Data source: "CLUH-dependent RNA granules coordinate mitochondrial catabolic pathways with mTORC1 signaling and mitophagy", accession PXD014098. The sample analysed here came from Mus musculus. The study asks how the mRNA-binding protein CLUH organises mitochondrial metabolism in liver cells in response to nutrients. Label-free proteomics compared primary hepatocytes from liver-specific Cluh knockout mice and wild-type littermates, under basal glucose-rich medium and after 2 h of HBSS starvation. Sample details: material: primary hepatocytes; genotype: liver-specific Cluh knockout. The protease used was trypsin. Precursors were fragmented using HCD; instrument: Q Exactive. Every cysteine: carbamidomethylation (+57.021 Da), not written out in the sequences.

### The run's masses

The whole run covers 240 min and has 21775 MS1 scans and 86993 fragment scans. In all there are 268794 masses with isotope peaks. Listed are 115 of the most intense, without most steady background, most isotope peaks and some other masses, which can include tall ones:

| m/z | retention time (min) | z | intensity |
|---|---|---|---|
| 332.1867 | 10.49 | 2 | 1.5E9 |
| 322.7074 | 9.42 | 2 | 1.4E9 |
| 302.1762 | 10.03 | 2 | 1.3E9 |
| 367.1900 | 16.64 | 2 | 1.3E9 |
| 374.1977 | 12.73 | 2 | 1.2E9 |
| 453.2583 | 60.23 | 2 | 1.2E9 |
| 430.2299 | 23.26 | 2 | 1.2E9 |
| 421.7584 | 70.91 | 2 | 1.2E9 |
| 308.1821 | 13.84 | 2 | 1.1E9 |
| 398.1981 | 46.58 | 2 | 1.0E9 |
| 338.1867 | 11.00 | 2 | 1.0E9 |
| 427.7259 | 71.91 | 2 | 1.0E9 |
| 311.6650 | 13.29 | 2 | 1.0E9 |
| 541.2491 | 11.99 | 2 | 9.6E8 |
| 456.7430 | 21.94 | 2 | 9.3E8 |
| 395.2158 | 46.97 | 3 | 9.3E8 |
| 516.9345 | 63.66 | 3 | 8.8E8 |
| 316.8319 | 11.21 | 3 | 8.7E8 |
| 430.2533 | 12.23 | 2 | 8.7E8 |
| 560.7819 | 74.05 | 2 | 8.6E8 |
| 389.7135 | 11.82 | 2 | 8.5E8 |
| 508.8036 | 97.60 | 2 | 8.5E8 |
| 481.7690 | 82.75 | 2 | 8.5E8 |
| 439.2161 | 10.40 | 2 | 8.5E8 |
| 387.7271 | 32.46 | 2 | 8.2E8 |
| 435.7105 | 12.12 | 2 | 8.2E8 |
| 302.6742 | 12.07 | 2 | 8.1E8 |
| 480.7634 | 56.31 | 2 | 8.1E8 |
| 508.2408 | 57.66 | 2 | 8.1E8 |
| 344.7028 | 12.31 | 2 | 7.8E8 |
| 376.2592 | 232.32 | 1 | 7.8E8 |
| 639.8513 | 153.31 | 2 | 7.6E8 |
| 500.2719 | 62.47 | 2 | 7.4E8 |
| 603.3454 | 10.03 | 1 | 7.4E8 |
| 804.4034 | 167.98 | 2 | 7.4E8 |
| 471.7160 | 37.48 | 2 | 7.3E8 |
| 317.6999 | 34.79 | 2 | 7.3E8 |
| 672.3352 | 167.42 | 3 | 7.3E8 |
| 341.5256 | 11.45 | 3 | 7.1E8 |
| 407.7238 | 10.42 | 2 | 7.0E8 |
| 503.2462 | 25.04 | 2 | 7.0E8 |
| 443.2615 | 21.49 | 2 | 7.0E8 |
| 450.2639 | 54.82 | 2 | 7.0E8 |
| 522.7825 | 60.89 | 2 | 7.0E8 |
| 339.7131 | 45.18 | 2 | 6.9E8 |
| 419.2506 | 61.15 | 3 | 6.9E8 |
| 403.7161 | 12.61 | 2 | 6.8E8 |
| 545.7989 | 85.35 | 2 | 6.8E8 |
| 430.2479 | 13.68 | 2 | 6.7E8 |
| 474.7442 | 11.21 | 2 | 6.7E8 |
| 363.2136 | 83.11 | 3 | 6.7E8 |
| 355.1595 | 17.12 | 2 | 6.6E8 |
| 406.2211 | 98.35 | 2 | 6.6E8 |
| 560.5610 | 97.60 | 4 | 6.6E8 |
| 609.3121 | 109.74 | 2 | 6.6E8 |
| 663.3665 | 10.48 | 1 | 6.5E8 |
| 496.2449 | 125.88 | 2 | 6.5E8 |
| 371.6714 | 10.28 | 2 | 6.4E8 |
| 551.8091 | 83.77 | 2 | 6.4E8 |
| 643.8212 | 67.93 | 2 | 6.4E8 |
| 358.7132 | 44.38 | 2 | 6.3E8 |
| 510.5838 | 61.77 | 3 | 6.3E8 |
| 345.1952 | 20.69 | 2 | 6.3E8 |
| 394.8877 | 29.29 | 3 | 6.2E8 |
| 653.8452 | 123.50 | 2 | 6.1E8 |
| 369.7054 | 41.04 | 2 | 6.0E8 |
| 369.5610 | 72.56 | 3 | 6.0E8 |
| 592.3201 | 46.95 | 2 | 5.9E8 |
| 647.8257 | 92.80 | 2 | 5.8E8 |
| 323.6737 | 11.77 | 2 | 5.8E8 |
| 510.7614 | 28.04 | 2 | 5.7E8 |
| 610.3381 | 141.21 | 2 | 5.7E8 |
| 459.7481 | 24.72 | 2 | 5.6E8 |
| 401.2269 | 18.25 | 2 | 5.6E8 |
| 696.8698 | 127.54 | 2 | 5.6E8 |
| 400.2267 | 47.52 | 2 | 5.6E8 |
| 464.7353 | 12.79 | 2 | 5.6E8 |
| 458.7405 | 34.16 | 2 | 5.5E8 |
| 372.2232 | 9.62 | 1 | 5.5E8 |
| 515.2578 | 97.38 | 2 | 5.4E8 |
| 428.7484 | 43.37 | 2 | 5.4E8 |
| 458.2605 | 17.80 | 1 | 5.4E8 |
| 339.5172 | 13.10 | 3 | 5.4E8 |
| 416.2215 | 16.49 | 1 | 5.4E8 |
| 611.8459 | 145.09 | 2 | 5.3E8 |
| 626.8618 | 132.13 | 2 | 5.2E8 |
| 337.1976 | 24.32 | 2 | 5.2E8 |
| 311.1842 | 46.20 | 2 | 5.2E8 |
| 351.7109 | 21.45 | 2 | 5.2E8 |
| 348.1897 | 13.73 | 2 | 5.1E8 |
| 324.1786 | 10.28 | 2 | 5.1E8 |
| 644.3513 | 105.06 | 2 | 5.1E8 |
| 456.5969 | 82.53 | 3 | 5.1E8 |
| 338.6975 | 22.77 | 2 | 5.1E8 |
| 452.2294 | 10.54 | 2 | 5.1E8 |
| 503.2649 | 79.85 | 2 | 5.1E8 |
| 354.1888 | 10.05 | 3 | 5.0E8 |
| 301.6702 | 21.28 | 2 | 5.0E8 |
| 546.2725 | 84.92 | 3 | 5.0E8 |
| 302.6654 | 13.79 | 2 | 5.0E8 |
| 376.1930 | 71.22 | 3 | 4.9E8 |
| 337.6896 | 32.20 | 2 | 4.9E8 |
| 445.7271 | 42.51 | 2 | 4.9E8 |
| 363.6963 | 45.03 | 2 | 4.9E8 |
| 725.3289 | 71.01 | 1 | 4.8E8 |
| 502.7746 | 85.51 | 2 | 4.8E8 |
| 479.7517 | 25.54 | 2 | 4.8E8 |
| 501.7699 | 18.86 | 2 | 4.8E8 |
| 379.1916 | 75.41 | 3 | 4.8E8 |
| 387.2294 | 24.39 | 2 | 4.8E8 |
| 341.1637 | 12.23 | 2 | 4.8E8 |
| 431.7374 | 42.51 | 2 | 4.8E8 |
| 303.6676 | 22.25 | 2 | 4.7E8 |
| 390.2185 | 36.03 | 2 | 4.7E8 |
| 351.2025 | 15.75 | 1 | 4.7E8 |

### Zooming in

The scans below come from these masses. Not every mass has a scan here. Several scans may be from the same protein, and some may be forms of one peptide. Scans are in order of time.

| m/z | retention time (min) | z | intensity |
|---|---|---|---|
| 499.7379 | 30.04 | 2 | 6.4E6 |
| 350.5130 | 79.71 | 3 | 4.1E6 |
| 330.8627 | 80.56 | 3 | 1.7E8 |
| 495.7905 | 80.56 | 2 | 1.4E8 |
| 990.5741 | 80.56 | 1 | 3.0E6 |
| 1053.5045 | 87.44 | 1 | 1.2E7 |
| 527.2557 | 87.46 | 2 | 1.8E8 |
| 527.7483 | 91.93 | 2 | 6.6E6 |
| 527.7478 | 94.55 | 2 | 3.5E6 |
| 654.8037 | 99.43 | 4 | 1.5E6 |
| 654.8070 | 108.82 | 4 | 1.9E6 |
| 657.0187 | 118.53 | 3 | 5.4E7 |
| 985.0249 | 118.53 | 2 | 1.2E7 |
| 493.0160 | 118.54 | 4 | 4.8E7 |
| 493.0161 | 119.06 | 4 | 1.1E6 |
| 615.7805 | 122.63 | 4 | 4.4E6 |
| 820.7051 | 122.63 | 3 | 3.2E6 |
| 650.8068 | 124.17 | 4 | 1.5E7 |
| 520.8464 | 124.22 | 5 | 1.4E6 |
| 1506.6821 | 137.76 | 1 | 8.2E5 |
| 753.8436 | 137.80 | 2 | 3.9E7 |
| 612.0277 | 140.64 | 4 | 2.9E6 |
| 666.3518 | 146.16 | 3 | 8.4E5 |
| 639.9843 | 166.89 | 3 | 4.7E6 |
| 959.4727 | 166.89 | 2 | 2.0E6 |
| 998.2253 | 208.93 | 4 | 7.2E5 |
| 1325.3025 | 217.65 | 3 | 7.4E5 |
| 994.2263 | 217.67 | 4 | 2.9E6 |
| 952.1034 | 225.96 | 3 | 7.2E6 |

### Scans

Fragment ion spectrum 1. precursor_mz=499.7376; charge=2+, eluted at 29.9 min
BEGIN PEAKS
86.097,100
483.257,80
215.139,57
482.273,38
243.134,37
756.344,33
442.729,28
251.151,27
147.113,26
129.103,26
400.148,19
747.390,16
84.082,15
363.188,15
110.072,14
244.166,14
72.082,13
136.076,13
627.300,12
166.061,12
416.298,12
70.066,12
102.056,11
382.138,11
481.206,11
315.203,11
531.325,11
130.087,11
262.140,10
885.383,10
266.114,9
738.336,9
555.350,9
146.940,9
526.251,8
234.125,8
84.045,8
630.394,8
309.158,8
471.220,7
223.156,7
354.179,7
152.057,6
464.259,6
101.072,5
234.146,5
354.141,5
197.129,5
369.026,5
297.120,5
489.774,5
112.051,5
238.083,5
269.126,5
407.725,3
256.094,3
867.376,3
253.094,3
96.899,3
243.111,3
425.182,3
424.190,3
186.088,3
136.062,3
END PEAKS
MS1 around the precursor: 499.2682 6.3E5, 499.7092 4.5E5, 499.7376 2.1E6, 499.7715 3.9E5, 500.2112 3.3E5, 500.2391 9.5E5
Peak identities: y1 +K 147.113 | y2 +N[Deamidated] 262.140 | y3 +T 363.188 | y4 +Y 526.251 | y5 +T 627.300 | y6 +E 756.344 | y7 +E 885.383 | b2 +LE 243.134 | y1-H2O 129.103 | y1-NH3 130.087 | y6-H2O 738.336 | y7-H2O 867.376 | a2 215.139 | immonium E-H2O 84.045 | immonium K-NH3 84.082 | immonium L/I 86.097 | immonium E 102.056 | immonium Y 136.076
Match: LEETYTN[Deamidated]K
Assignment confidence: very high, 99%
Source protein: Hydroxymethylglutaryl-CoA synthase, mitochondrial (Hmgcs2, P54869)

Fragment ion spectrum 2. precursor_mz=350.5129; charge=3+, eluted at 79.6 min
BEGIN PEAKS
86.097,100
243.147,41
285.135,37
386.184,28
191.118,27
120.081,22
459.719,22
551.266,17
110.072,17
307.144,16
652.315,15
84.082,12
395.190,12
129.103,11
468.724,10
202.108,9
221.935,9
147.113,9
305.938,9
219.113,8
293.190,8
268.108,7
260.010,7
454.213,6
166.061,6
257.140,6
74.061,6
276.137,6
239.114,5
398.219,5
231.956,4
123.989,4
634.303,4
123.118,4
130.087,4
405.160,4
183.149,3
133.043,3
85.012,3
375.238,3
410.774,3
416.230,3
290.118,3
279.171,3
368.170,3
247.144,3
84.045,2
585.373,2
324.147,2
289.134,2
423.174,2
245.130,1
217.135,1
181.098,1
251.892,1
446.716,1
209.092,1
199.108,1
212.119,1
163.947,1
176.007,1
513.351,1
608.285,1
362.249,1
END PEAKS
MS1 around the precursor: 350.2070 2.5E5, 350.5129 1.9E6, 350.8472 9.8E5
Peak identities: y1 +K 147.113 | y1++ 74.061 | y2 +C 307.144 | y3 +F 454.213 | y4 +P 551.266 | y4++ 276.137 | y5 +T 652.315 | y6++ +H 395.190 | y7++ +F 468.724 | b3 +IFH 398.219 | y1-H2O 129.103 | y1-NH3 130.087 | y2-H2O 289.134 | y2-NH3 290.118 | y5-H2O 634.303 | y6-H2O++ 386.184 | y7-H2O++ 459.719 | b2-H2O 243.147 | internal TP-H2O 181.098 | internal TP 199.108 | internal PF-CO 217.135 | internal HT 239.114 | internal PF 245.130 | internal FH-CO 257.140 | internal FH 285.135 | internal PFC 405.160 | immonium K-NH3 84.082 | immonium L/I 86.097 | immonium H 110.072 | immonium F 120.081 | immonium C(cam) 133.043
Match: IFHTPFCK
Assignment confidence: very high, 99%
Source protein: Hydroxymethylglutaryl-CoA synthase, mitochondrial (Hmgcs2, P54869)

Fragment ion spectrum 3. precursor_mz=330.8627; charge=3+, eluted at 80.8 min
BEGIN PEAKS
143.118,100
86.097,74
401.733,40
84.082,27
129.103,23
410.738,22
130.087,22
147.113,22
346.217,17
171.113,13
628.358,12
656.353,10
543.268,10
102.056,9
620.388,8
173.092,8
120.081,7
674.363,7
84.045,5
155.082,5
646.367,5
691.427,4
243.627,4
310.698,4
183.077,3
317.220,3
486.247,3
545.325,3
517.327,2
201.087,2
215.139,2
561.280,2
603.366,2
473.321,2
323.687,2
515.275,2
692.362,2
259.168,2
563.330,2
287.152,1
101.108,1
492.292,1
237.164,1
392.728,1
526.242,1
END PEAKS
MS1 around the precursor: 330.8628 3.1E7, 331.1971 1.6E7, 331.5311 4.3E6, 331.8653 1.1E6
Peak identities: y1 +K 147.113 | y3 +GL 317.220 | y4 +R 473.321 | y4++ 237.164 | y5 +F 620.388 | y5++ 310.698 | y6 +A 691.427 | y6++ 346.217 | y7++ +E 410.738 | b2 +GL 171.113 | b6 674.363 | y1-H2O 129.103 | y1-NH3 130.087 | y5-NH3 603.366 | y7-H2O++ 401.733 | b6-H2O 656.353 | a2 143.118 | a6 646.367 | internal EA-CO 173.092 | internal EA-H2O 183.077 | internal EA 201.087 | immonium E-H2O 84.045 | immonium K-NH3 84.082 | immonium L/I 86.097 | immonium K 101.108 | immonium E 102.056 | immonium F 120.081
Match: GLEAFRGLK
Assignment confidence: very high, 99%
Source protein: Hydroxymethylglutaryl-CoA synthase, mitochondrial (Hmgcs2, P54869)

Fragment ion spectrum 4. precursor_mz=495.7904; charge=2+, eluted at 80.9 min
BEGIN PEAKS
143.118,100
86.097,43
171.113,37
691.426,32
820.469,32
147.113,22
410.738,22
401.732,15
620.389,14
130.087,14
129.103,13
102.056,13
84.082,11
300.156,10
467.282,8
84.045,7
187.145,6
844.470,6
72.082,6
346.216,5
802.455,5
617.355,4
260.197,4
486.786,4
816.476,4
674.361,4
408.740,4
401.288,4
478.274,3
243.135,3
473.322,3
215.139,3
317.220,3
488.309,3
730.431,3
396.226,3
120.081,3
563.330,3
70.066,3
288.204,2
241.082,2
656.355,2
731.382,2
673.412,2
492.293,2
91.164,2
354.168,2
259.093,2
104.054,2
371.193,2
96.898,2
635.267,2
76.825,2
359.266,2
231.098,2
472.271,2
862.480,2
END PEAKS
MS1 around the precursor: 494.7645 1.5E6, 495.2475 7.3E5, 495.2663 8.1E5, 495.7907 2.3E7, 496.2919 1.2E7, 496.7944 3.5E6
Same neutral mass as scan 3, at another charge and at about the same time. The peaks in common include that scan's b6, y1, y3, y4, y5, y6, y6++ and y7++.
Peak identities: y1 +K 147.113 | y2 +L 260.197 | y3 +G 317.220 | y4 +R 473.322 | y5 +F 620.389 | y6 +A 691.426 | y6++ 346.216 | y7 +E 820.469 | y7++ 410.738 | y8++ +L 467.282 | b2 +GL 171.113 | b3 +E 300.156 | b4 +A 371.193 | b6 +FR 674.361 | b7 +G 731.382 | b8 +L 844.470 | y1-H2O 129.103 | y1-NH3 130.087 | y7-H2O 802.455 | y7-H2O++ 401.732 | b6-H2O 656.355 | a2 143.118 | a8 816.476 | p-H2O++ 486.786 | internal LE-CO 215.139 | internal LE 243.135 | immonium E-H2O 84.045 | immonium K-NH3 84.082 | immonium L/I 86.097 | immonium E 102.056 | immonium F 120.081
Match: GLEAFRGLK
Assignment confidence: very high, 99%
Source protein: Hydroxymethylglutaryl-CoA synthase, mitochondrial (Hmgcs2, P54869)

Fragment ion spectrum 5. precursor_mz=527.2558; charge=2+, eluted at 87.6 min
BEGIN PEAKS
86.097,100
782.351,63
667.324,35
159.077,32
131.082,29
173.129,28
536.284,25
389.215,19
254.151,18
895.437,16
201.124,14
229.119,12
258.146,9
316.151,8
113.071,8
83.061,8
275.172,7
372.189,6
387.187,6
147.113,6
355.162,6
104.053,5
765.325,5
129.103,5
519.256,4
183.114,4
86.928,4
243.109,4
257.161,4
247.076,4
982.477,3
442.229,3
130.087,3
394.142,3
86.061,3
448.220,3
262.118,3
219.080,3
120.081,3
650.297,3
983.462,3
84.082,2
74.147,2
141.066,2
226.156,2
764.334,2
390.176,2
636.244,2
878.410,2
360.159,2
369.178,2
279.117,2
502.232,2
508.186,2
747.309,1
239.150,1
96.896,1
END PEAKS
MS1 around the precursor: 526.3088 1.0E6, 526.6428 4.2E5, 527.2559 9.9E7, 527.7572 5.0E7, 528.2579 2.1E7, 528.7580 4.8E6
Peak identities: y1 +K 147.113 | y2 +Q 275.172 | y3 +N 389.215 | y4 +F 536.284 | y5 +M 667.324 | y6 +D 782.351 | y7 +L 895.437 | y7++ 448.220 | y8 +S 982.477 | b2 +AS 159.077 | b4 +LD 387.187 | y1-H2O 129.103 | y1-NH3 130.087 | y2-H2O 257.161 | y2-NH3 258.146 | y3-NH3 372.189 | y4-NH3 519.256 | y5-NH3 650.297 | y6-H2O 764.334 | y6-NH3 765.325 | y7-NH3 878.410 | b2-H2O 141.066 | b3-H2O 254.151 | b4-H2O 369.178 | a2 131.082 | internal SL-CO 173.129 | internal SL-H2O 183.114 | internal SL 201.124 | internal DM-CO 219.080 | internal LD 229.119 | internal NQ 243.109 | internal DM 247.076 | internal FN 262.118 | internal MF 279.117 | internal SLD 316.151 | internal LDM 360.159 | internal FNQ 390.176 | internal DMF 394.142 | internal DMFN 508.186 | immonium K-NH3 84.082 | immonium L/I 86.097 | immonium M 104.053 | immonium F 120.081
Match: ASLDMFNQK
Assignment confidence: very high, 99%
Source protein: Hydroxymethylglutaryl-CoA synthase, mitochondrial (Hmgcs2, P54869)

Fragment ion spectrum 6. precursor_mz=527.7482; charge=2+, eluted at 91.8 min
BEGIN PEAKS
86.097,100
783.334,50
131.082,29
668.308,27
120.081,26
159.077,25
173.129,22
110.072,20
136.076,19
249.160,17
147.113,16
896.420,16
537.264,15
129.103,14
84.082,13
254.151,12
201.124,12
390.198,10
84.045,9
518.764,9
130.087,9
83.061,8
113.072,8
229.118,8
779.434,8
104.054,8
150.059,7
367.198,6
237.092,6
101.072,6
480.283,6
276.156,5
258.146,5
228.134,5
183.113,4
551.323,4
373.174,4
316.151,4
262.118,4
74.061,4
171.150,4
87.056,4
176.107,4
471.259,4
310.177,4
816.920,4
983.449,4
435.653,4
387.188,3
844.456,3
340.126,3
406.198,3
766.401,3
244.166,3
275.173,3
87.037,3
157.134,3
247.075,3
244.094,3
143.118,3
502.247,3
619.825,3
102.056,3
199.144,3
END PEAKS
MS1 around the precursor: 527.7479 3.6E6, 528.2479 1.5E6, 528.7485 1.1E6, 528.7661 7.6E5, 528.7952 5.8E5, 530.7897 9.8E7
Compared with scan 5, the neutral mass is about 0.98 Da heavier. The peaks in common include that scan's b2, b4 and y1. Shifted by that mass: scan 5's y2 to 276.156, y3 to 390.198, y4 to 537.264, y5 to 668.308, y6 to 783.334.
Peak identities: y1 +K 147.113 | y2 +Q[Deamidated] 276.156 | y3 +N 390.198 | y4 +F 537.264 | y5 +M 668.308 | y6 +D 783.334 | y7 +L 896.420 | y8 +S 983.449 | b2 +AS 159.077 | b4 +LD 387.188 | y1-H2O 129.103 | y1-NH3 130.087 | y2-H2O 258.146 | y3-NH3 373.174 | b3-H2O 254.151 | a2 131.082 | a3 244.166 | internal SL-CO 173.129 | internal SL-H2O 183.113 | internal SL 201.124 | internal LD 229.118 | internal NQ[Deamidated] 244.094 | internal DM 247.075 | internal FN 262.118 | internal SLD 316.151 | immonium K-NH3 84.082 | immonium L/I 86.097 | immonium N 87.056 | immonium M 104.054 | immonium F 120.081
Match: ASLDMFNQ[Deamidated]K
Assignment confidence: high, 95%
Source protein: Hydroxymethylglutaryl-CoA synthase, mitochondrial (Hmgcs2, P54869)

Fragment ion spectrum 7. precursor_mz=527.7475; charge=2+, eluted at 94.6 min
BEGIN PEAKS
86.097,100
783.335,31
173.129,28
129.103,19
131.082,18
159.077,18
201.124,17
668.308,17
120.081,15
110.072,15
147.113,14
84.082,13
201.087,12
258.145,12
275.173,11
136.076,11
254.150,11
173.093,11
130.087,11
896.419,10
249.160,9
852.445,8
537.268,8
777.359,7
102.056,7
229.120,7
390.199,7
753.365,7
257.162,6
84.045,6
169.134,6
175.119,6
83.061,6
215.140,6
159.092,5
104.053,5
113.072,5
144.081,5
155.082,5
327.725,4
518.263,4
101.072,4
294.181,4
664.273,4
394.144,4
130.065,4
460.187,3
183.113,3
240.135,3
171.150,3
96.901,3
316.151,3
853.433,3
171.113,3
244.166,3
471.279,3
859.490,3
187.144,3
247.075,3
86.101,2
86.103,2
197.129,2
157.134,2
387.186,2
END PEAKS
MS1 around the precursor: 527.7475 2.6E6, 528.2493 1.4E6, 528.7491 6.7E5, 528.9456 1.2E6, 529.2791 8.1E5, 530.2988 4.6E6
Same precursor as scan 6, but 3 min later. A modification may sit on another residue here, which would move the fragments between the two sites. Recurring here: scan 6's b2, b4, y1, y3, y4, y5, y6 and y7.
Peak identities: y1 +K 147.113 | y2 +Q 275.173 | y3 +N[Deamidated] 390.199 | y4 +F 537.268 | y5 +M 668.308 | y6 +D 783.335 | y7 +L 896.419 | b2 +AS 159.077 | b4 +LD 387.186 | y1-H2O 129.103 | y1-NH3 130.087 | y2-H2O 257.162 | y2-NH3 258.145 | b3-H2O 254.150 | a2 131.082 | a3 244.166 | internal SL-CO 173.129 | internal SL-H2O 183.113 | internal SL 201.124 | internal LD 229.120 | internal DM 247.075 | internal SLD 316.151 | internal DMF 394.144 | immonium Q-NH3 84.045 | immonium K-NH3 84.082 | immonium L/I 86.097 | immonium Q 101.072 | immonium M 104.053 | immonium F 120.081
Match: ASLDMFN[Deamidated]QK
Assignment confidence: very high, 99%
Source protein: Hydroxymethylglutaryl-CoA synthase, mitochondrial (Hmgcs2, P54869)

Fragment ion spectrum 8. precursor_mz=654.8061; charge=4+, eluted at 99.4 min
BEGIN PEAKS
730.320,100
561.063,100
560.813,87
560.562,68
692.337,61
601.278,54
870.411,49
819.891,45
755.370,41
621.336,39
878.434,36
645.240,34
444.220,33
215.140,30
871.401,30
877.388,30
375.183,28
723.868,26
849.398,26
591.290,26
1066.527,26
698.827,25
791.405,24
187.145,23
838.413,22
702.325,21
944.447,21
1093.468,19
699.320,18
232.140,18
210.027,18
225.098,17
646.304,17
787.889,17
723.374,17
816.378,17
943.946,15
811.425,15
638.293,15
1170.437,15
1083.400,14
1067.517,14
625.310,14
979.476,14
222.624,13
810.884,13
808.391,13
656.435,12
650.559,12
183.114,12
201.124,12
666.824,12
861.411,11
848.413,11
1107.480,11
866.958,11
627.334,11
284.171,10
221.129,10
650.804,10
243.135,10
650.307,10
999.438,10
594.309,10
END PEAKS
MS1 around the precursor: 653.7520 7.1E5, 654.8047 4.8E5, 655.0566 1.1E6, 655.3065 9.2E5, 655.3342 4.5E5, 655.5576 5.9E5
Peak identities: y2 +HK 284.171 | y4 +FY 594.309 | y9++ 625.310 | y10++ +M[Oxidation] 698.827 | y11++ +I 755.370 | y12++ +E 819.891 | y13++ +T 870.411 | y14++ +F 943.946 | b3 +RMS 375.183 | b5 +PE 601.278 | b6 +E 730.320 | b7 +F 877.388 | b9 +TE 1107.480 | y10-CH4SO++ 666.824 | y11-CH4SO++ 723.374 | y12-CH4SO++ 787.889 | y12-H2O++ 810.884 | y13-CH4SO++ 838.413 | y13-H2O++ 861.411 | a6 702.325 | a7 849.398 | p-H2O++++ 650.307 | p-H2O++++ isotope 650.559 | p-H2O++++ 2nd isotope 650.804 | y14++ isotope 944.447
Match: RMSPEEFTEIM[Oxidation]NQREQFYHK
Assignment confidence: very high, 99%
Source protein: Hydroxymethylglutaryl-CoA synthase, mitochondrial (Hmgcs2, P54869)

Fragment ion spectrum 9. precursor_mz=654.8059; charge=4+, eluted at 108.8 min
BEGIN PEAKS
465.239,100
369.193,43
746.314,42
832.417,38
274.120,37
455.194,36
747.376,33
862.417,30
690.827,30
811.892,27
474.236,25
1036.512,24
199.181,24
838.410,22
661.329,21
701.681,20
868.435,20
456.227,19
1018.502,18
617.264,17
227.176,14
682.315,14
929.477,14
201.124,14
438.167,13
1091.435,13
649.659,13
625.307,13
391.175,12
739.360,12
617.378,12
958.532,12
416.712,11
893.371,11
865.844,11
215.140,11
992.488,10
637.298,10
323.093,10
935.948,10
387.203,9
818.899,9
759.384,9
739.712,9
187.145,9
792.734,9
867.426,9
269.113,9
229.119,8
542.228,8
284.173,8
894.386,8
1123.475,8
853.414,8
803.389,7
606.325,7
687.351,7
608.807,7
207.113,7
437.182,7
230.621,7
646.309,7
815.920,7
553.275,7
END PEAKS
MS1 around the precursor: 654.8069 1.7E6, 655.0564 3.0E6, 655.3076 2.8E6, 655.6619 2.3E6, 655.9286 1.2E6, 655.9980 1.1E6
Peak identities: y2 +HK 284.173 | y9++ 625.307 | y10++ +M 690.827 | y11++ +I 747.376 | y12++ +E 811.892 | y13++ +T 862.417 | y14++ +F 935.948 | b3 +RM[Oxidation]S 391.175 | b5 +PE 617.264 | b6 +E 746.314 | b7 +F 893.371 | b9 +TE 1123.475 | y10-NH3++ 682.315 | y12-NH3++ 803.389 | y13-H2O++ 853.414 | b5-CH4SO 553.275
Match: RM[Oxidation]SPEEFTEIMNQREQFYHK
Assignment confidence: high, 90%
Source protein: Hydroxymethylglutaryl-CoA synthase, mitochondrial (Hmgcs2, P54869)

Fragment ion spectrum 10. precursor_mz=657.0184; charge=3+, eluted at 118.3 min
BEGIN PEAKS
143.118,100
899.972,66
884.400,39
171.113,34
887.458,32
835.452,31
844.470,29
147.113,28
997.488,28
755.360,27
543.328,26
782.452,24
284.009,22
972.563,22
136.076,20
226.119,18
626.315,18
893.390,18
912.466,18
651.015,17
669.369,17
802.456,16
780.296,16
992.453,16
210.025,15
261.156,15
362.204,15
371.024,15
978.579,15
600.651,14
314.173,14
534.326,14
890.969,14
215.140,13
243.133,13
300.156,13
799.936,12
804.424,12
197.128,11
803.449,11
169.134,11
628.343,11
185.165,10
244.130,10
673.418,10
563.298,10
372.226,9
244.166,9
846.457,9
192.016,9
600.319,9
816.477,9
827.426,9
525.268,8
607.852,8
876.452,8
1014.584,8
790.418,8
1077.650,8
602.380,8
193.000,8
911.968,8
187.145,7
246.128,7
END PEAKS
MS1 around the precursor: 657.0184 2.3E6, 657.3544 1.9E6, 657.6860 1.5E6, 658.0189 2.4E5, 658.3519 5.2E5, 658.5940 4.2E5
Against scan 3, this peptide measures about 978.47 Da heavier. Shared peaks include scan 3's b2 and y1. Shifted by that mass, divided by the ion's charge: that scan's y5++ to 799.936 (y13++ here), y6++ to 835.452 (y14++ here), y7++ to 899.972 (y15++ here).
Peak identities: y1 +K 147.113 | y2 +N 261.156 | y3 +T 362.204 | y4 +Y 525.268 | y5 +T 626.315 | y6 +E 755.360 | y7 +E 884.400 | y8 +L 997.488 | y9++ +K 563.298 | y13++ 799.936 | y14++ +A 835.452 | y15++ +E 899.972 | y15+++ 600.319 | b2 +GL 171.113 | b3 +E 300.156 | b8 844.470 | b9 +K 972.563 | b10++ +L 543.328 | b11++ +E 607.852 | b14++ +ETY 804.424 | b16++ +TN 911.968 | y2-NH3 244.130 | y15-H2O++ 890.969 | b10-H2O++ 534.326 | a2 143.118 | a8 816.477 | p-H2O+++ 651.015 | internal LE-CO 215.140 | internal LE 243.133 | internal LEA 314.173 | immonium Y 136.076 | y15+++ isotope 600.651
Match: GLEAFRGLKLEETYTNK
Assignment confidence: very high, 99%
Source protein: Hydroxymethylglutaryl-CoA synthase, mitochondrial (Hmgcs2, P54869)

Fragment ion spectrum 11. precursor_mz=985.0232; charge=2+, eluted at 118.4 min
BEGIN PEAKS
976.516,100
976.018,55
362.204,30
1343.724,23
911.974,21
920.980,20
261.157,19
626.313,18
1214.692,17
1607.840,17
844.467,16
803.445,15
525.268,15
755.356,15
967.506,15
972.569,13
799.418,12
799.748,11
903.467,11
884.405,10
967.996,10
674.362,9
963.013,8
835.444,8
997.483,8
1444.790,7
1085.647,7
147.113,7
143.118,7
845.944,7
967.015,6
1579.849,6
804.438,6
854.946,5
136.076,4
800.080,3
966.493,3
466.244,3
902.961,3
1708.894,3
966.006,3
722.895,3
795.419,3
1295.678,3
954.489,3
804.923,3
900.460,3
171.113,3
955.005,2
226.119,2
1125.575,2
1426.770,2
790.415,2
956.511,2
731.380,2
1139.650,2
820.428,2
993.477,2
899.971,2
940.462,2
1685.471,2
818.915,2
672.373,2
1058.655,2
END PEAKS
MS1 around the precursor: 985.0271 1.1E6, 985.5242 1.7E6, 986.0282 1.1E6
The same neutral mass as scan 10, in a different charge state and at about the same time. Shared peaks include that scan's y3, y4, y5, y6, y7, y8, y14++ and y15++.
Peak identities: y1 +K 147.113 | y2 +N 261.157 | y3 +T 362.204 | y4 +Y 525.268 | y5 +T 626.313 | y6 +E 755.356 | y7 +E 884.405 | y8 +L 997.483 | y9 +K 1125.575 | y11 +GL 1295.678 | y14++ +AFR 835.444 | y15++ +E 899.971 | y16++ +L 956.511 | b2 +GL 171.113 | b6 674.362 | b7 +G 731.380 | b8 +L 844.467 | b9 +K 972.569 | b10 +L 1085.647 | b11 +E 1214.692 | b12 +E 1343.724 | b12++ 672.373 | b13 +T 1444.790 | b13++ 722.895 | b14 +Y 1607.840 | b15 +T 1708.894 | b15++ 854.946 | b16++ +N 911.974 | b13-H2O 1426.770 | b14-H2O++ 795.419 | b15-H2O++ 845.944 | b16-H2O++ 902.961 | b16-NH3++ 903.467 | a2 143.118 | a14 1579.849 | p-H2O++ 976.018 | p-NH3++ 976.516 | immonium Y 136.076
Match: GLEAFRGLKLEETYTNK
Assignment confidence: very high, 99%
Source protein: Hydroxymethylglutaryl-CoA synthase, mitochondrial (Hmgcs2, P54869)

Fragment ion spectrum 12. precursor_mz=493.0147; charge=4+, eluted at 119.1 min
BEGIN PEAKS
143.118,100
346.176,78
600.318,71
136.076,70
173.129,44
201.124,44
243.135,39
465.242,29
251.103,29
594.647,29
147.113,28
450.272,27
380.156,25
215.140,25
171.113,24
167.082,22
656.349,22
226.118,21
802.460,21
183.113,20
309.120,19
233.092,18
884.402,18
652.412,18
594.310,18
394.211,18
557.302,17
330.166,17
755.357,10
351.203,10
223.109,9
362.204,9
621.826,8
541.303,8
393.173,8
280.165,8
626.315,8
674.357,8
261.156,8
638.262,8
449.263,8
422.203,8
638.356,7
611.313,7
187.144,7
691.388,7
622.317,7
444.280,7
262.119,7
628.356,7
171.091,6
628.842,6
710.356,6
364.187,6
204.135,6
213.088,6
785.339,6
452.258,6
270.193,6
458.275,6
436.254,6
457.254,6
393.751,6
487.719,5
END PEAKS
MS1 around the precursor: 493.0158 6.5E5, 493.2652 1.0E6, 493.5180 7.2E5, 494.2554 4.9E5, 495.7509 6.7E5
The same neutral mass as scan 11, in a different charge state. Shared peaks include that scan's b2, b6, y1, y2, y3, y5, y6 and y7.
Peak identities: y1 +K 147.113 | y2 +N 261.156 | y3 +T 362.204 | y5 +TY 626.315 | y6 +E 755.357 | y7 +E 884.402 | y14+++ 557.302 | y15+++ +E 600.318 | b2 +GL 171.113 | b6 674.357 | b6-H2O 656.349 | a2 143.118 | immonium Y 136.076
Match: GLEAFRGLKLEETYTNK
Assignment confidence: very high, 99%
Source protein: Hydroxymethylglutaryl-CoA synthase, mitochondrial (Hmgcs2, P54869)

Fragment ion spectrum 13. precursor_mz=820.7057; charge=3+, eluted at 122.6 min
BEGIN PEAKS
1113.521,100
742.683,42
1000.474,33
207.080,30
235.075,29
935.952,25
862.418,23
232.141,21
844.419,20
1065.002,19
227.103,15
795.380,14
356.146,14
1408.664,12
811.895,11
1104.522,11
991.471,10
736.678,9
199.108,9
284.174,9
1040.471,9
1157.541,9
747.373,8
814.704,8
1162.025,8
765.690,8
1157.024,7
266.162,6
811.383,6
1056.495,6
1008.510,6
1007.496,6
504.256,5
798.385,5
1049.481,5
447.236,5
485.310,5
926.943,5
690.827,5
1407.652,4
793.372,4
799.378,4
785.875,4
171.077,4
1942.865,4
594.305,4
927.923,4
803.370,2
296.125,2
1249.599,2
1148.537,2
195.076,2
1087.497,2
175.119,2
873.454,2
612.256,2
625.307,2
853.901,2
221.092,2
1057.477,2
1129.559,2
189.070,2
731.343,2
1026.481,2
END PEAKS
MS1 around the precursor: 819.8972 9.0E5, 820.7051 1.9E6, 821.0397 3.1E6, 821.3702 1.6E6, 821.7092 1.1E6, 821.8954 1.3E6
Compared with scan 9, the neutral mass is about 156.10 Da lighter. The peaks in common include that scan's y2, y9++, y10++, y11++, y12++, y13++ and y14++. Moved by the same mass: scan 9's b3 to 235.075 (b2 here).
Peak identities: y2 +HK 284.174 | y3 +Y 447.236 | y4 +F 594.305 | y7 +REQ 1007.496 | y7++ 504.256 | y9 +NQ 1249.599 | y9++ 625.307 | y10++ +M 690.827 | y11++ +I 747.373 | y12++ +E 811.895 | y13++ +T 862.418 | y14++ +F 935.952 | y15++ +E 1000.474 | y16++ +E 1065.002 | y17++ +P 1113.521 | y17+++ 742.683 | y18++ +S 1157.024 | b2 +M[Oxidation]S 235.075 | y2-H2O 266.162 | y12-NH3++ 803.370 | y13-NH3++ 853.901 | y14-H2O++ 926.943 | y15-H2O++ 991.471 | y16-NH3++ 1056.495 | y17-H2O++ 1104.522 | y18-NH3++ 1148.537 | b2-CH4SO 171.077 | a2 207.080 | p-H2O+++ 814.704 | internal PE-CO 199.108 | internal PE 227.103 | internal PEE 356.146
Match: M[Oxidation]SPEEFTEIMNQREQFYHK
Assignment confidence: very high, 99%
Source protein: Hydroxymethylglutaryl-CoA synthase, mitochondrial (Hmgcs2, P54869)

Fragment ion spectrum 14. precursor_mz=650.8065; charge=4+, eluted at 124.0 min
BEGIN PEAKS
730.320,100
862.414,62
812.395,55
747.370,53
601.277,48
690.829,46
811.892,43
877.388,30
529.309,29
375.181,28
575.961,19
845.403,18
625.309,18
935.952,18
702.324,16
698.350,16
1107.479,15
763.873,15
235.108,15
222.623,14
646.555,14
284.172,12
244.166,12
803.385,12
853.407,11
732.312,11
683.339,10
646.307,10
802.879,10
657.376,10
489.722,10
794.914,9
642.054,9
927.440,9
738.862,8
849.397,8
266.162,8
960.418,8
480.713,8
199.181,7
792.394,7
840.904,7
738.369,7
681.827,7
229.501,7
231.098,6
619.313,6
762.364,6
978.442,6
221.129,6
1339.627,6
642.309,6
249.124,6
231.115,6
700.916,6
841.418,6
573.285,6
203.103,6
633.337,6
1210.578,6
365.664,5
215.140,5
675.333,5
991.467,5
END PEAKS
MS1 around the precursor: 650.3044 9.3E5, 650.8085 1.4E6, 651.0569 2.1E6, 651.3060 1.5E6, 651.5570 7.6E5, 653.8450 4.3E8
Against scan 9, the neutral mass is about 16.00 Da lighter. Shared peaks include that scan's y2, y9++, y10++, y11++, y12++, y13++ and y14++. Moved by the same mass: scan 9's b3 to 375.181, b5 to 601.277, b6 to 730.320, b7 to 877.388, b9 to 1107.479.
Peak identities: y2 +HK 284.172 | y9++ 625.309 | y10++ +M 690.829 | y11++ +I 747.370 | y12++ +E 811.892 | y13++ +T 862.414 | y14++ +F 935.952 | b3 +RMS 375.181 | b5 +PE 601.277 | b6 +E 730.320 | b6++ 365.664 | b7 +F 877.388 | b8 +T 978.442 | b8++ 489.722 | b9 +E 1107.479 | y2-H2O 266.162 | y10-H2O++ 681.827 | y11-H2O++ 738.369 | y11-NH3++ 738.862 | y12-H2O++ 802.879 | y12-NH3++ 803.385 | y13-H2O++ 853.407 | y14-NH3++ 927.440 | y15-H2O++ 991.467 | b8-H2O 960.418 | b8-H2O++ 480.713 | a5 573.285 | a6 702.324 | a7 849.397 | p-H2O++++ 646.307 | p-NH3++++ 646.555 | internal TE-CO 203.103 | internal FT-CO 221.129 | internal TE 231.098 | internal FT-H2O 231.115 | internal FT 249.124 | y12++ isotope 812.395
Match: RMSPEEFTEIMNQREQFYHK
Assignment confidence: high, 90%
Source protein: Hydroxymethylglutaryl-CoA synthase, mitochondrial (Hmgcs2, P54869)

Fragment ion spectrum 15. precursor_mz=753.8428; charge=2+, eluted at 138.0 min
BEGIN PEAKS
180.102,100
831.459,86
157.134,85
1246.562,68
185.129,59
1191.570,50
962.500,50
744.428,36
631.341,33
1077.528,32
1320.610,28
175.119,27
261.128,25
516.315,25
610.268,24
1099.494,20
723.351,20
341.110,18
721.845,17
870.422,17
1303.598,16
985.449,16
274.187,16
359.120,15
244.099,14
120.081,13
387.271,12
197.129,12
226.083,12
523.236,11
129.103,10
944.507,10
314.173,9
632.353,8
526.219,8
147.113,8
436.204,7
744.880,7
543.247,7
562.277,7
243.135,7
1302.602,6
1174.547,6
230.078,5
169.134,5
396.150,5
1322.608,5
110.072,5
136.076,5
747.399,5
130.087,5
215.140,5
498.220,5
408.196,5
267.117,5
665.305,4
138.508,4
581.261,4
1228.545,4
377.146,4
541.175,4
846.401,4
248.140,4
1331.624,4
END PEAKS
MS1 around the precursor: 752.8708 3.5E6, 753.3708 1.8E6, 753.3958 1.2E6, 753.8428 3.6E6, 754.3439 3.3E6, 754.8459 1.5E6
Peak identities: y1 +K 147.113 | y4 +SSD 436.204 | y5 +S 523.236 | y6 +S 610.268 | y7 +L 723.351 | y8 +F 870.422 | y9 +D 985.449 | y10 +N 1099.494 | y11 +F 1246.562 | b2 +LM[Oxidation] 261.128 | b3 +F 408.196 | y1-H2O 129.103 | y1-NH3 130.087 | y11-H2O 1228.545 | b2-CH4SO 197.129 | p-CH4SO++ 721.845 | internal FND 377.146 | immonium F 120.081
Match: LM[Oxidation]FNDFLSSSSDK
Assignment confidence: very high, 99%
Source protein: Hydroxymethylglutaryl-CoA synthase, mitochondrial (Hmgcs2, P54869)

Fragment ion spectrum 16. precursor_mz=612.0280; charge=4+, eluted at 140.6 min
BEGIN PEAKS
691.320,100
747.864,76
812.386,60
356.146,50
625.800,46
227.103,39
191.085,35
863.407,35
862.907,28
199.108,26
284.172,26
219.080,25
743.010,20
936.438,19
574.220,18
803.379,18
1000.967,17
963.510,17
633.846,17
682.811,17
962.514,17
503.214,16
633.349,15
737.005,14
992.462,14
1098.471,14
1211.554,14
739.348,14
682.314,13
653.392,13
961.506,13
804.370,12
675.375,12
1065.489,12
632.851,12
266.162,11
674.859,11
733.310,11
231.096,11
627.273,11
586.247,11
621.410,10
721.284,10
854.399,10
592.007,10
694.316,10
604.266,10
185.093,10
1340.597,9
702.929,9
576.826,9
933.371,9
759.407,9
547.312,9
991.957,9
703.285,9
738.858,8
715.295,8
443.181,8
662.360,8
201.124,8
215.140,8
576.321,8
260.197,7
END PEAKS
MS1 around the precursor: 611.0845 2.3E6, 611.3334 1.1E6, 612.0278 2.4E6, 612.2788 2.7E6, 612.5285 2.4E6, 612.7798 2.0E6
Peak identities: y2 +HK 284.172 | y9++ 625.800 | y10++ +M 691.320 | y11++ +I 747.864 | y12++ +E 812.386 | y13++ +T 862.907 | y14++ +F 936.438 | y15++ +E 1000.967 | y16++ +E 1065.489 | y17+++ +P 743.010 | b2 +MS 219.080 | b5 +PEE 574.220 | b6 +F 721.284 | y2-H2O 266.162 | y10-H2O++ 682.314 | y10-NH3++ 682.811 | y11-H2O++ 738.858 | y11-NH3++ 739.348 | y12-H2O++ 803.379 | y13-NH3++ 854.399 | y15-H2O++ 991.957 | b8-H2O 933.371 | a2 191.085 | internal SP 185.093 | internal PE-CO 199.108 | internal PE 227.103 | internal TE 231.096 | internal PEE 356.146 | internal SPEE 443.181 | internal PEEF 503.214 | internal PEEFT 604.266 | internal PEEFTE 733.310 | y13++ isotope 863.407 | y15-H2O++ isotope 992.462
Match: MSPEEFTEIMNQREQ[Deamidated]FYHK
Assignment confidence: low, 40%
Close rivals: MSPEEFTEIMNQ[Deamidated]REQFYHK (very low, 35%); MSPEEFTEIMN[Deamidated]QREQFYHK (very low, 25%)
Localization is not certain.
Source protein: Hydroxymethylglutaryl-CoA synthase, mitochondrial (Hmgcs2, P54869)

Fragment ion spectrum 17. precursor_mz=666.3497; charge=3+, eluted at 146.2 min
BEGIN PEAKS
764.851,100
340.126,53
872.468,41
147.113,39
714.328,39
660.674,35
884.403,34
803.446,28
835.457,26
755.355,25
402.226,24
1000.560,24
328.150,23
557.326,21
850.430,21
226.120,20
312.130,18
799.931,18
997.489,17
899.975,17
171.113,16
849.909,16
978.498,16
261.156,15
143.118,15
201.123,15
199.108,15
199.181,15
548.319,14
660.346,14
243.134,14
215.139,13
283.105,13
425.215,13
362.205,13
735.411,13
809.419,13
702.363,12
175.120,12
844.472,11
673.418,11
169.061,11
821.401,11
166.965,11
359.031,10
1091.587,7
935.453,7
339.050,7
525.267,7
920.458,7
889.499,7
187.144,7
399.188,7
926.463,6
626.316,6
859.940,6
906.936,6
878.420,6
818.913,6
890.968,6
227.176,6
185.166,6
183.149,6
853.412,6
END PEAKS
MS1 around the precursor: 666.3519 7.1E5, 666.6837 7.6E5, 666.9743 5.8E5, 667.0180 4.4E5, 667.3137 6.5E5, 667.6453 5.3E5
Against scan 10, the neutral mass is about 27.99 Da heavier. The peaks in common include that scan's y4, y5, y6, y7, y8, y13++, y14++ and y15++. Shifted by that mass, divided by the ion's charge: that scan's b2 to 199.108, b3 to 328.150, b8 to 872.468, b9 to 1000.560, b10++ to 557.326.
Peak identities: y1 +K 147.113 | y2 +N 261.156 | y3 +T 362.205 | y4 +Y 525.267 | y5 +T 626.316 | y6 +E 755.355 | y7 +E 884.403 | y8 +L 997.489 | y13++ 799.931 | y14++ +A 835.457 | y15++ +E 899.975 | b2 +[Formyl]-GL 199.108 | b3 +E 328.150 | b4 +A 399.188 | b6 +FR 702.363 | b8 +GL 872.468 | b9 +K 1000.560 | b10++ +L 557.326 | y15-H2O++ 890.968 | b10-H2O++ 548.319 | b14-H2O++ 809.419 | b15-H2O++ 859.940 | a2 171.113 | a8 844.472 | p-H2O+++ 660.346 | p-NH3+++ 660.674 | internal LE-CO 215.139 | internal LE 243.134
Match: [Formyl]-GLEAFRGLKLEETYTNK
Assignment confidence: high, 85%
Close rivals: something unlisted (very low, 15%)
Source protein: Hydroxymethylglutaryl-CoA synthase, mitochondrial (Hmgcs2, P54869)

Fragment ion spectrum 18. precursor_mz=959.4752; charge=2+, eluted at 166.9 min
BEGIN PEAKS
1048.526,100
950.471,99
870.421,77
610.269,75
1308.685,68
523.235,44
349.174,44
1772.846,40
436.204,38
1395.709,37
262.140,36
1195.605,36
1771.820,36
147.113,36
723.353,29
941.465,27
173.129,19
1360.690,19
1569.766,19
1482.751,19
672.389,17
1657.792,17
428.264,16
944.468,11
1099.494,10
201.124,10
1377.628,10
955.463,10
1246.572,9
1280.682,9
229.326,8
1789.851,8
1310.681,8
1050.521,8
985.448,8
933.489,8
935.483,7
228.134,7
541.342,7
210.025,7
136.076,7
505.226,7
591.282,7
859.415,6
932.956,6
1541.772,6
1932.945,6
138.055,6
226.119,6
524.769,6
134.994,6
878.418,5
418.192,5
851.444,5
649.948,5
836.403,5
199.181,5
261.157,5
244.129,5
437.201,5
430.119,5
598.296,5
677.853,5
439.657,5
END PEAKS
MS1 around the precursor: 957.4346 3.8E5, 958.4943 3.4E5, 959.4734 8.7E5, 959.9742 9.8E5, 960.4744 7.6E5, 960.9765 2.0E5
Compared with scan 15, the neutral mass is about 411.26 Da heavier. The peaks in common include scan 15's y4, y5, y6, y7, y8, y9, y10 and y11. Shifted by that mass: that scan's b2 to 672.389 (b6 here).
Peak identities: y1 +K 147.113 | y2 +D 262.140 | y3 +S 349.174 | y4 +S 436.204 | y5 +S 523.235 | y6 +S 610.269 | y7 +L 723.353 | y8 +F 870.421 | y9 +D 985.448 | y10 +N 1099.494 | y11 +F 1246.572 | y15++ 859.415 | b2 +SL 201.124 | b4 +AR 428.264 | b5 +L 541.342 | b6 +M 672.389 | b8 +FN 933.489 | b9 +D 1048.526 | b9++ 524.769 | b10 +F 1195.605 | b10++ 598.296 | b11 +L 1308.685 | b12 +S 1395.709 | b13 +S 1482.751 | b14 +S 1569.766 | b16 +SD 1771.820 | y2-H2O 244.129 | y4-H2O 418.192 | y5-H2O 505.226 | a2 173.129 | a11 1280.682 | a14 1541.772 | p-H2O++ 950.471
Match: SLARLMFNDFLSSSSDK
Assignment confidence: very high, 99%
Source protein: Hydroxymethylglutaryl-CoA synthase, mitochondrial (Hmgcs2, P54869)

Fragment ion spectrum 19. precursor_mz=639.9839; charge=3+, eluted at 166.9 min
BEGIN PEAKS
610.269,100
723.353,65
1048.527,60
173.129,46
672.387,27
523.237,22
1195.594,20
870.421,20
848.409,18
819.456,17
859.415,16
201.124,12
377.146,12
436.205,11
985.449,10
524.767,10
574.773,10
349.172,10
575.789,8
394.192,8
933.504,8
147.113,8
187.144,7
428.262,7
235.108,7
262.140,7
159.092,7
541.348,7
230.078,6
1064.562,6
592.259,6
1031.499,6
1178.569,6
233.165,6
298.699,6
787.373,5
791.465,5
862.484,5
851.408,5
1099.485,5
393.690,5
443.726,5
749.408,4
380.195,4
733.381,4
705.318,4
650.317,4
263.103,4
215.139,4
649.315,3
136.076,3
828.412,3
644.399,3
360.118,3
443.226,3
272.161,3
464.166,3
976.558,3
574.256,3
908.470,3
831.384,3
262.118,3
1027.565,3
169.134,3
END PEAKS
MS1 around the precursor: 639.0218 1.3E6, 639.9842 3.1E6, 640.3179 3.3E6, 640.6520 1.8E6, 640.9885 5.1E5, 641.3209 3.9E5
The same neutral mass as scan 18, at another charge and at about the same time. The peaks in common include scan 18's y4, y5, y6, y7, y8, y9, y10 and y15++.
Peak identities: y1 +K 147.113 | y2 +D 262.140 | y3 +S 349.172 | y4 +S 436.205 | y5 +S 523.237 | y6 +S 610.269 | y7 +L 723.353 | y8 +F 870.421 | y9 +D 985.449 | y10 +N 1099.485 | y15++ 859.415 | b2 +SL 201.124 | b3 +A 272.161 | b4 +R 428.262 | b5 +L 541.348 | b6 +M 672.387 | b7 +F 819.456 | b8 +N 933.504 | b9 +D 1048.527 | b9++ 524.767 | b10 +F 1195.594 | y6-H2O 592.259 | b9-NH3 1031.499 | b10-NH3 1178.569 | a2 173.129 | a7 791.465 | internal ND 230.078 | internal DF-CO 235.108 | internal FN 262.118 | internal DF 263.103 | internal FND 377.146
Match: SLARLMFNDFLSSSSDK
Assignment confidence: very high, 99%
Source protein: Hydroxymethylglutaryl-CoA synthase, mitochondrial (Hmgcs2, P54869)

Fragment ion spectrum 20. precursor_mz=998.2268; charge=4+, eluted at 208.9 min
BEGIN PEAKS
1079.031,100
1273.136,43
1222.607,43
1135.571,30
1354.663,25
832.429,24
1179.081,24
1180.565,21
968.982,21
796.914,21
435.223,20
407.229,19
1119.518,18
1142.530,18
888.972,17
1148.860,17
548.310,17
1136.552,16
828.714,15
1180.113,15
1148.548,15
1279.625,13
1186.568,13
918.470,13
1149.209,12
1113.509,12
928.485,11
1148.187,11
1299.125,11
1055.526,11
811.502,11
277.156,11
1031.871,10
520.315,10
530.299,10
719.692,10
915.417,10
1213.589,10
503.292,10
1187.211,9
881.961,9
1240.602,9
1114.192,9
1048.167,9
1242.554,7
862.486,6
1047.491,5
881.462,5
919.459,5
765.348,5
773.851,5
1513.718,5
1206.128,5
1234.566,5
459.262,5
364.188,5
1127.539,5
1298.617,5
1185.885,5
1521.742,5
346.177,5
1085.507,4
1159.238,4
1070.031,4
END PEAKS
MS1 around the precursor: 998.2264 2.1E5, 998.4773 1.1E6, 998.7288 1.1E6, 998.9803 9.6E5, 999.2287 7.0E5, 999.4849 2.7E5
Peak identities: y5 503.292 | y9 918.470 | y10 +H 1055.526 | y12 +SH 1279.625 | y15++ +SLL 796.914 | y16++ +A 832.429 | y17++ +L 888.972 | y18++ +C 968.982 | y20++ +YG 1079.031 | y20+++ 719.692 | y21++ +L 1135.571 | y22++ +S 1179.081 | y23++ +S 1222.607 | y24++ +T 1273.136 | y25++ +Y 1354.663 | y28++ +GNM[Oxidation] 1513.718 | y29+++ +N 1047.491 | y30+++ +N 1085.507 | y32+++ +ST 1148.187 | y33+++ +L 1185.885 | b4 435.223 | b5 +L 548.310 | y20-H2O++ 1070.031 | y23-H2O++ 1213.589 | b5-H2O 530.299 | a4 407.229 | a5 520.315 | internal LY 277.156 | internal SLY-H2O 346.177 | internal SLY 364.188
Match: ASLYLSTNNGNM[Oxidation]YTSSLYGCLASLLSHHSAQELAGSR
Assignment confidence: very high, 99%
Source protein: Hydroxymethylglutaryl-CoA synthase, mitochondrial (Hmgcs2, P54869)

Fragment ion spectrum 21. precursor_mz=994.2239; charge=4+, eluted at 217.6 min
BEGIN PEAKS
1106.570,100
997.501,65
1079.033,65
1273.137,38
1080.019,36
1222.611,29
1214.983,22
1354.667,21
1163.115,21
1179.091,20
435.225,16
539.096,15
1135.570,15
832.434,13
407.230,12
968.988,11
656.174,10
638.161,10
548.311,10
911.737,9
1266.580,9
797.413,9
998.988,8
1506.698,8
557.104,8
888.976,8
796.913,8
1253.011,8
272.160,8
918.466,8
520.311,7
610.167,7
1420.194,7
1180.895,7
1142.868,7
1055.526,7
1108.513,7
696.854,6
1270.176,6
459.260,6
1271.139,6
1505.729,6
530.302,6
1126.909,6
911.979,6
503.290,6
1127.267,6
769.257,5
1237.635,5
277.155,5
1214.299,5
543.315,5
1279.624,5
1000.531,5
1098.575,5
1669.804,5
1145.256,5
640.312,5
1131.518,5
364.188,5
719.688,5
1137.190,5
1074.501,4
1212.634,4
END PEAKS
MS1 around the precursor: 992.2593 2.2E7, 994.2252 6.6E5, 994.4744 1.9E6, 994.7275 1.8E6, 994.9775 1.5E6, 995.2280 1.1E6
Compared with scan 20, this peptide measures about 16.01 Da lighter. The peaks in common include scan 20's y18++, y20++, y20+++, y21++, y22++, y23++, y24++ and y25++. Shifted by that mass, divided by the ion's charge: scan 20's y28++ to 1505.729, y32+++ to 1142.868.
Peak identities: y5 503.290 | y9 918.466 | y10 +H 1055.526 | y12 +SH 1279.624 | y12++ 640.312 | y13++ +L 696.854 | y15++ +SL 796.913 | y16++ +A 832.434 | y17++ +L 888.976 | y18++ +C 968.988 | y19++ +G 997.501 | y20++ +Y 1079.033 | y20+++ 719.688 | y21++ +L 1135.570 | y22++ +S 1179.091 | y23++ +S 1222.611 | y24++ +T 1273.137 | y25++ +Y 1354.667 | y26++ +M 1420.194 | y28++ +GN 1505.729 | y32+++ 1142.868 | b3 +ASL 272.160 | b4 +Y 435.225 | b5 +L 548.311 | b12 1266.580 | b5-H2O 530.302 | a4 407.230 | a5 520.311 | internal LY 277.155 | internal SLY 364.188 | y15++ isotope 797.413
Match: ASLYLSTNNGNMYTSSLYGCLASLLSHHSAQELAGSR
Assignment confidence: very high, 99%
Source protein: Hydroxymethylglutaryl-CoA synthase, mitochondrial (Hmgcs2, P54869)

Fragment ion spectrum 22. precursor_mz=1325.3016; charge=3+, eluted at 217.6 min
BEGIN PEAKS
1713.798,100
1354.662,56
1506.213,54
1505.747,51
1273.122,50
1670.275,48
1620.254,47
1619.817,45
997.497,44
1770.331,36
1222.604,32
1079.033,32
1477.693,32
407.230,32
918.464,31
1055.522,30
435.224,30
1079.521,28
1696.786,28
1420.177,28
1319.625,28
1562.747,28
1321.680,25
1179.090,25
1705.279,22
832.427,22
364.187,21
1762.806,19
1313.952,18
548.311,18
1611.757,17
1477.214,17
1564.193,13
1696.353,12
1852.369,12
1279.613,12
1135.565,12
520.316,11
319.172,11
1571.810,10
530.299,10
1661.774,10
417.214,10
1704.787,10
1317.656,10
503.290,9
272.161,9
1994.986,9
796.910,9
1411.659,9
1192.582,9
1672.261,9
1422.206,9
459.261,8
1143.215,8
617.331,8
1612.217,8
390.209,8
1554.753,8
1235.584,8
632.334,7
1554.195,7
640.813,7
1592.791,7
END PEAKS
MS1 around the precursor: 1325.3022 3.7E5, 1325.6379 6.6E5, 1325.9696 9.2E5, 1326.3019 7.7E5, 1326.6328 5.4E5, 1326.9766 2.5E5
Same neutral mass as scan 21, at another charge and at about the same time. The peaks in common include that scan's y19++, y20++, y21++, y22++, y23++, y24++, y25++ and y26++.
Peak identities: y3 +GSR 319.172 | y4 +A 390.209 | y5 +L 503.290 | y6 +E 632.334 | y9 +SAQ 918.464 | y10 +H 1055.522 | y11 +H 1192.582 | y12 +S 1279.613 | y15 +SLL 1592.791 | y15++ 796.910 | y16++ +A 832.427 | y19++ +GCL 997.497 | y20++ +Y 1079.033 | y21++ +L 1135.565 | y22++ +S 1179.090 | y23++ +S 1222.604 | y24++ +T 1273.122 | y25++ +Y 1354.662 | y26++ +M 1420.177 | y27++ +N 1477.214 | y29++ +NG 1562.747 | y31++ +TN 1670.275 | y32++ +S 1713.798 | y33++ +L 1770.331 | b3 +ASL 272.161 | b4 +Y 435.224 | b5 +L 548.311 | y29-NH3++ 1554.195 | y31-NH3++ 1661.774 | y32-NH3++ 1705.279 | b4-H2O 417.214 | b5-H2O 530.299 | b6-H2O 617.331 | a4 407.230 | a5 520.316 | p-NH3+++ 1319.625 | internal SLY 364.187
Match: ASLYLSTNNGNMYTSSLYGCLASLLSHHSAQELAGSR
Assignment confidence: very high, 99%
Source protein: Hydroxymethylglutaryl-CoA synthase, mitochondrial (Hmgcs2, P54869)

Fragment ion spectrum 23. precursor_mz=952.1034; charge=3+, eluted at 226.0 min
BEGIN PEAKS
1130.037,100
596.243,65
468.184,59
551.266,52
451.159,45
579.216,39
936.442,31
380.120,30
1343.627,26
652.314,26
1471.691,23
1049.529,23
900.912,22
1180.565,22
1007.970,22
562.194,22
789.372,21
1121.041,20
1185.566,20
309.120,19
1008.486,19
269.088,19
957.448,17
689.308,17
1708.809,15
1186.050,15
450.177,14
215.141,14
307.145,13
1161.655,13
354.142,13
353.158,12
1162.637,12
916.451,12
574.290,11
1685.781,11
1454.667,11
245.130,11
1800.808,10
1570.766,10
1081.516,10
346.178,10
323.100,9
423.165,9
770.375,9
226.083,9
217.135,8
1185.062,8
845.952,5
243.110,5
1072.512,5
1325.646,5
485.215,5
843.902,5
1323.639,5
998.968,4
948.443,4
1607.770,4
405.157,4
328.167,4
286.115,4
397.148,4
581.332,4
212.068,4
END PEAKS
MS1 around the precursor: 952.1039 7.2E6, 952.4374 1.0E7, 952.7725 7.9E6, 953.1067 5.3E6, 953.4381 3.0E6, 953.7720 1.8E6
Relative to scan 2, the neutral mass is about 1804.77 Da heavier. Recurring here: scan 2's y2, y4 and y5.
Peak identities: y2 +CK 307.145 | y4 +PF 551.266 | y5 +T 652.314 | y6 +H 789.372 | y7 +F 936.442 | y8 +I 1049.529 | y9 +M 1180.565 | y10 +Y 1343.627 | y11 +Q 1471.691 | y12 +V 1570.766 | y13 +D 1685.781 | y14 +D 1800.808 | y14++ 900.912 | y15++ +L 957.448 | y16++ +T 1007.970 | y17++ +F 1081.516 | y18++ +P 1130.037 | b4 354.142 | b5 +N 468.184 | b6 +Q 596.243 | y11-NH3 1454.667 | y15-H2O++ 948.443 | y16-H2O++ 998.968 | y17-H2O++ 1072.512 | y18-H2O++ 1121.041 | y19-H2O++ 1185.062 | y19-NH3++ 1185.566 | b5-H2O 450.177 | b5-NH3 451.159 | b6-NH3 579.216 | internal TL 215.141 | internal PF-CO 217.135 | internal NQ 243.110 | internal PF 245.130 | internal GNN 286.115 | internal PFT-H2O 328.167 | internal PFT 346.178 | internal PFC 405.157 | internal PFTLD 574.290
Match: [Gln->pyro-Glu]-QAGNNQPFTLDDVQYMIFHTPFCK
Assignment confidence: very high, 99%
Source protein: Hydroxymethylglutaryl-CoA synthase, mitochondrial (Hmgcs2, P54869)

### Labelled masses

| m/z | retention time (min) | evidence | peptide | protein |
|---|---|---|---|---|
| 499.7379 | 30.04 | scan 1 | LEETYTN[Deamidated]K | Hmgcs2 |
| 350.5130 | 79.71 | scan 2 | IFHTPFCK | Hmgcs2 |
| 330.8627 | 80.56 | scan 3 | GLEAFRGLK | Hmgcs2 |
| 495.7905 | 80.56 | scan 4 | GLEAFRGLK | Hmgcs2 |
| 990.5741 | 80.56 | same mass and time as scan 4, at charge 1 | GLEAFRGLK | Hmgcs2 |
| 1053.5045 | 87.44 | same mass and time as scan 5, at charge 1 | ASLDMFNQK | Hmgcs2 |
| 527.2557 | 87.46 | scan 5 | ASLDMFNQK | Hmgcs2 |
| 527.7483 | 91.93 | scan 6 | ASLDMFNQ[Deamidated]K | Hmgcs2 |
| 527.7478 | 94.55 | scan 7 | ASLDMFN[Deamidated]QK | Hmgcs2 |
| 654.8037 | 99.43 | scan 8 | RMSPEEFTEIM[Oxidation]NQREQFYHK | Hmgcs2 |
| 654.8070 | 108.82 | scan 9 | RM[Oxidation]SPEEFTEIMNQREQFYHK | Hmgcs2 |
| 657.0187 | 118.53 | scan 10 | GLEAFRGLKLEETYTNK | Hmgcs2 |
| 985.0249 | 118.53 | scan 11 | GLEAFRGLKLEETYTNK | Hmgcs2 |
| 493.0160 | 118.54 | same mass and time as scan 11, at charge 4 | GLEAFRGLKLEETYTNK | Hmgcs2 |
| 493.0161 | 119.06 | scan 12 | GLEAFRGLKLEETYTNK | Hmgcs2 |
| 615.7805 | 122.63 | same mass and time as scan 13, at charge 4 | M[Oxidation]SPEEFTEIMNQREQFYHK | Hmgcs2 |
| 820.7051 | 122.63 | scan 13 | M[Oxidation]SPEEFTEIMNQREQFYHK | Hmgcs2 |
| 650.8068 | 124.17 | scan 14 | RMSPEEFTEIMNQREQFYHK | Hmgcs2 |
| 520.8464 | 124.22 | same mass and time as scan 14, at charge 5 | RMSPEEFTEIMNQREQFYHK | Hmgcs2 |
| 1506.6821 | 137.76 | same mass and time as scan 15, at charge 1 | LM[Oxidation]FNDFLSSSSDK | Hmgcs2 |
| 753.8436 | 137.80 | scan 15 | LM[Oxidation]FNDFLSSSSDK | Hmgcs2 |
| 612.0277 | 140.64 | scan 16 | MSPEEFTEIMNQREQ[Deamidated]FYHK (site uncertain) | Hmgcs2 |
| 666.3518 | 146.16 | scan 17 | [Formyl]-GLEAFRGLKLEETYTNK | Hmgcs2 |
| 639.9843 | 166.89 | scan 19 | SLARLMFNDFLSSSSDK | Hmgcs2 |
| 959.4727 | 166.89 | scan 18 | SLARLMFNDFLSSSSDK | Hmgcs2 |
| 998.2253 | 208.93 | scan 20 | ASLYLSTNNGNM[Oxidation]YTSSLYGCLASLLSHHSAQELAGSR | Hmgcs2 |
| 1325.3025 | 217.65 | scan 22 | ASLYLSTNNGNMYTSSLYGCLASLLSHHSAQELAGSR | Hmgcs2 |
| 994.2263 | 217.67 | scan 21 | ASLYLSTNNGNMYTSSLYGCLASLLSHHSAQELAGSR | Hmgcs2 |
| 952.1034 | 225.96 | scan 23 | [Gln->pyro-Glu]-QAGNNQPFTLDDVQYMIFHTPFCK | Hmgcs2 |

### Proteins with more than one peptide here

- Scans 1, 2, 3, 4, 5, 6, 7, 8, 9, 10, 11, 12, 13, 14, 15, 16, 17, 18, 19, 20, 21, 22 and 23: 11 peptides of Hydroxymethylglutaryl-CoA synthase, mitochondrial (Hmgcs2, P54869). These scans cover residues 283-306, 311-327, 334-350, 359-367, 370-406 and 454-473 of its 508 residues.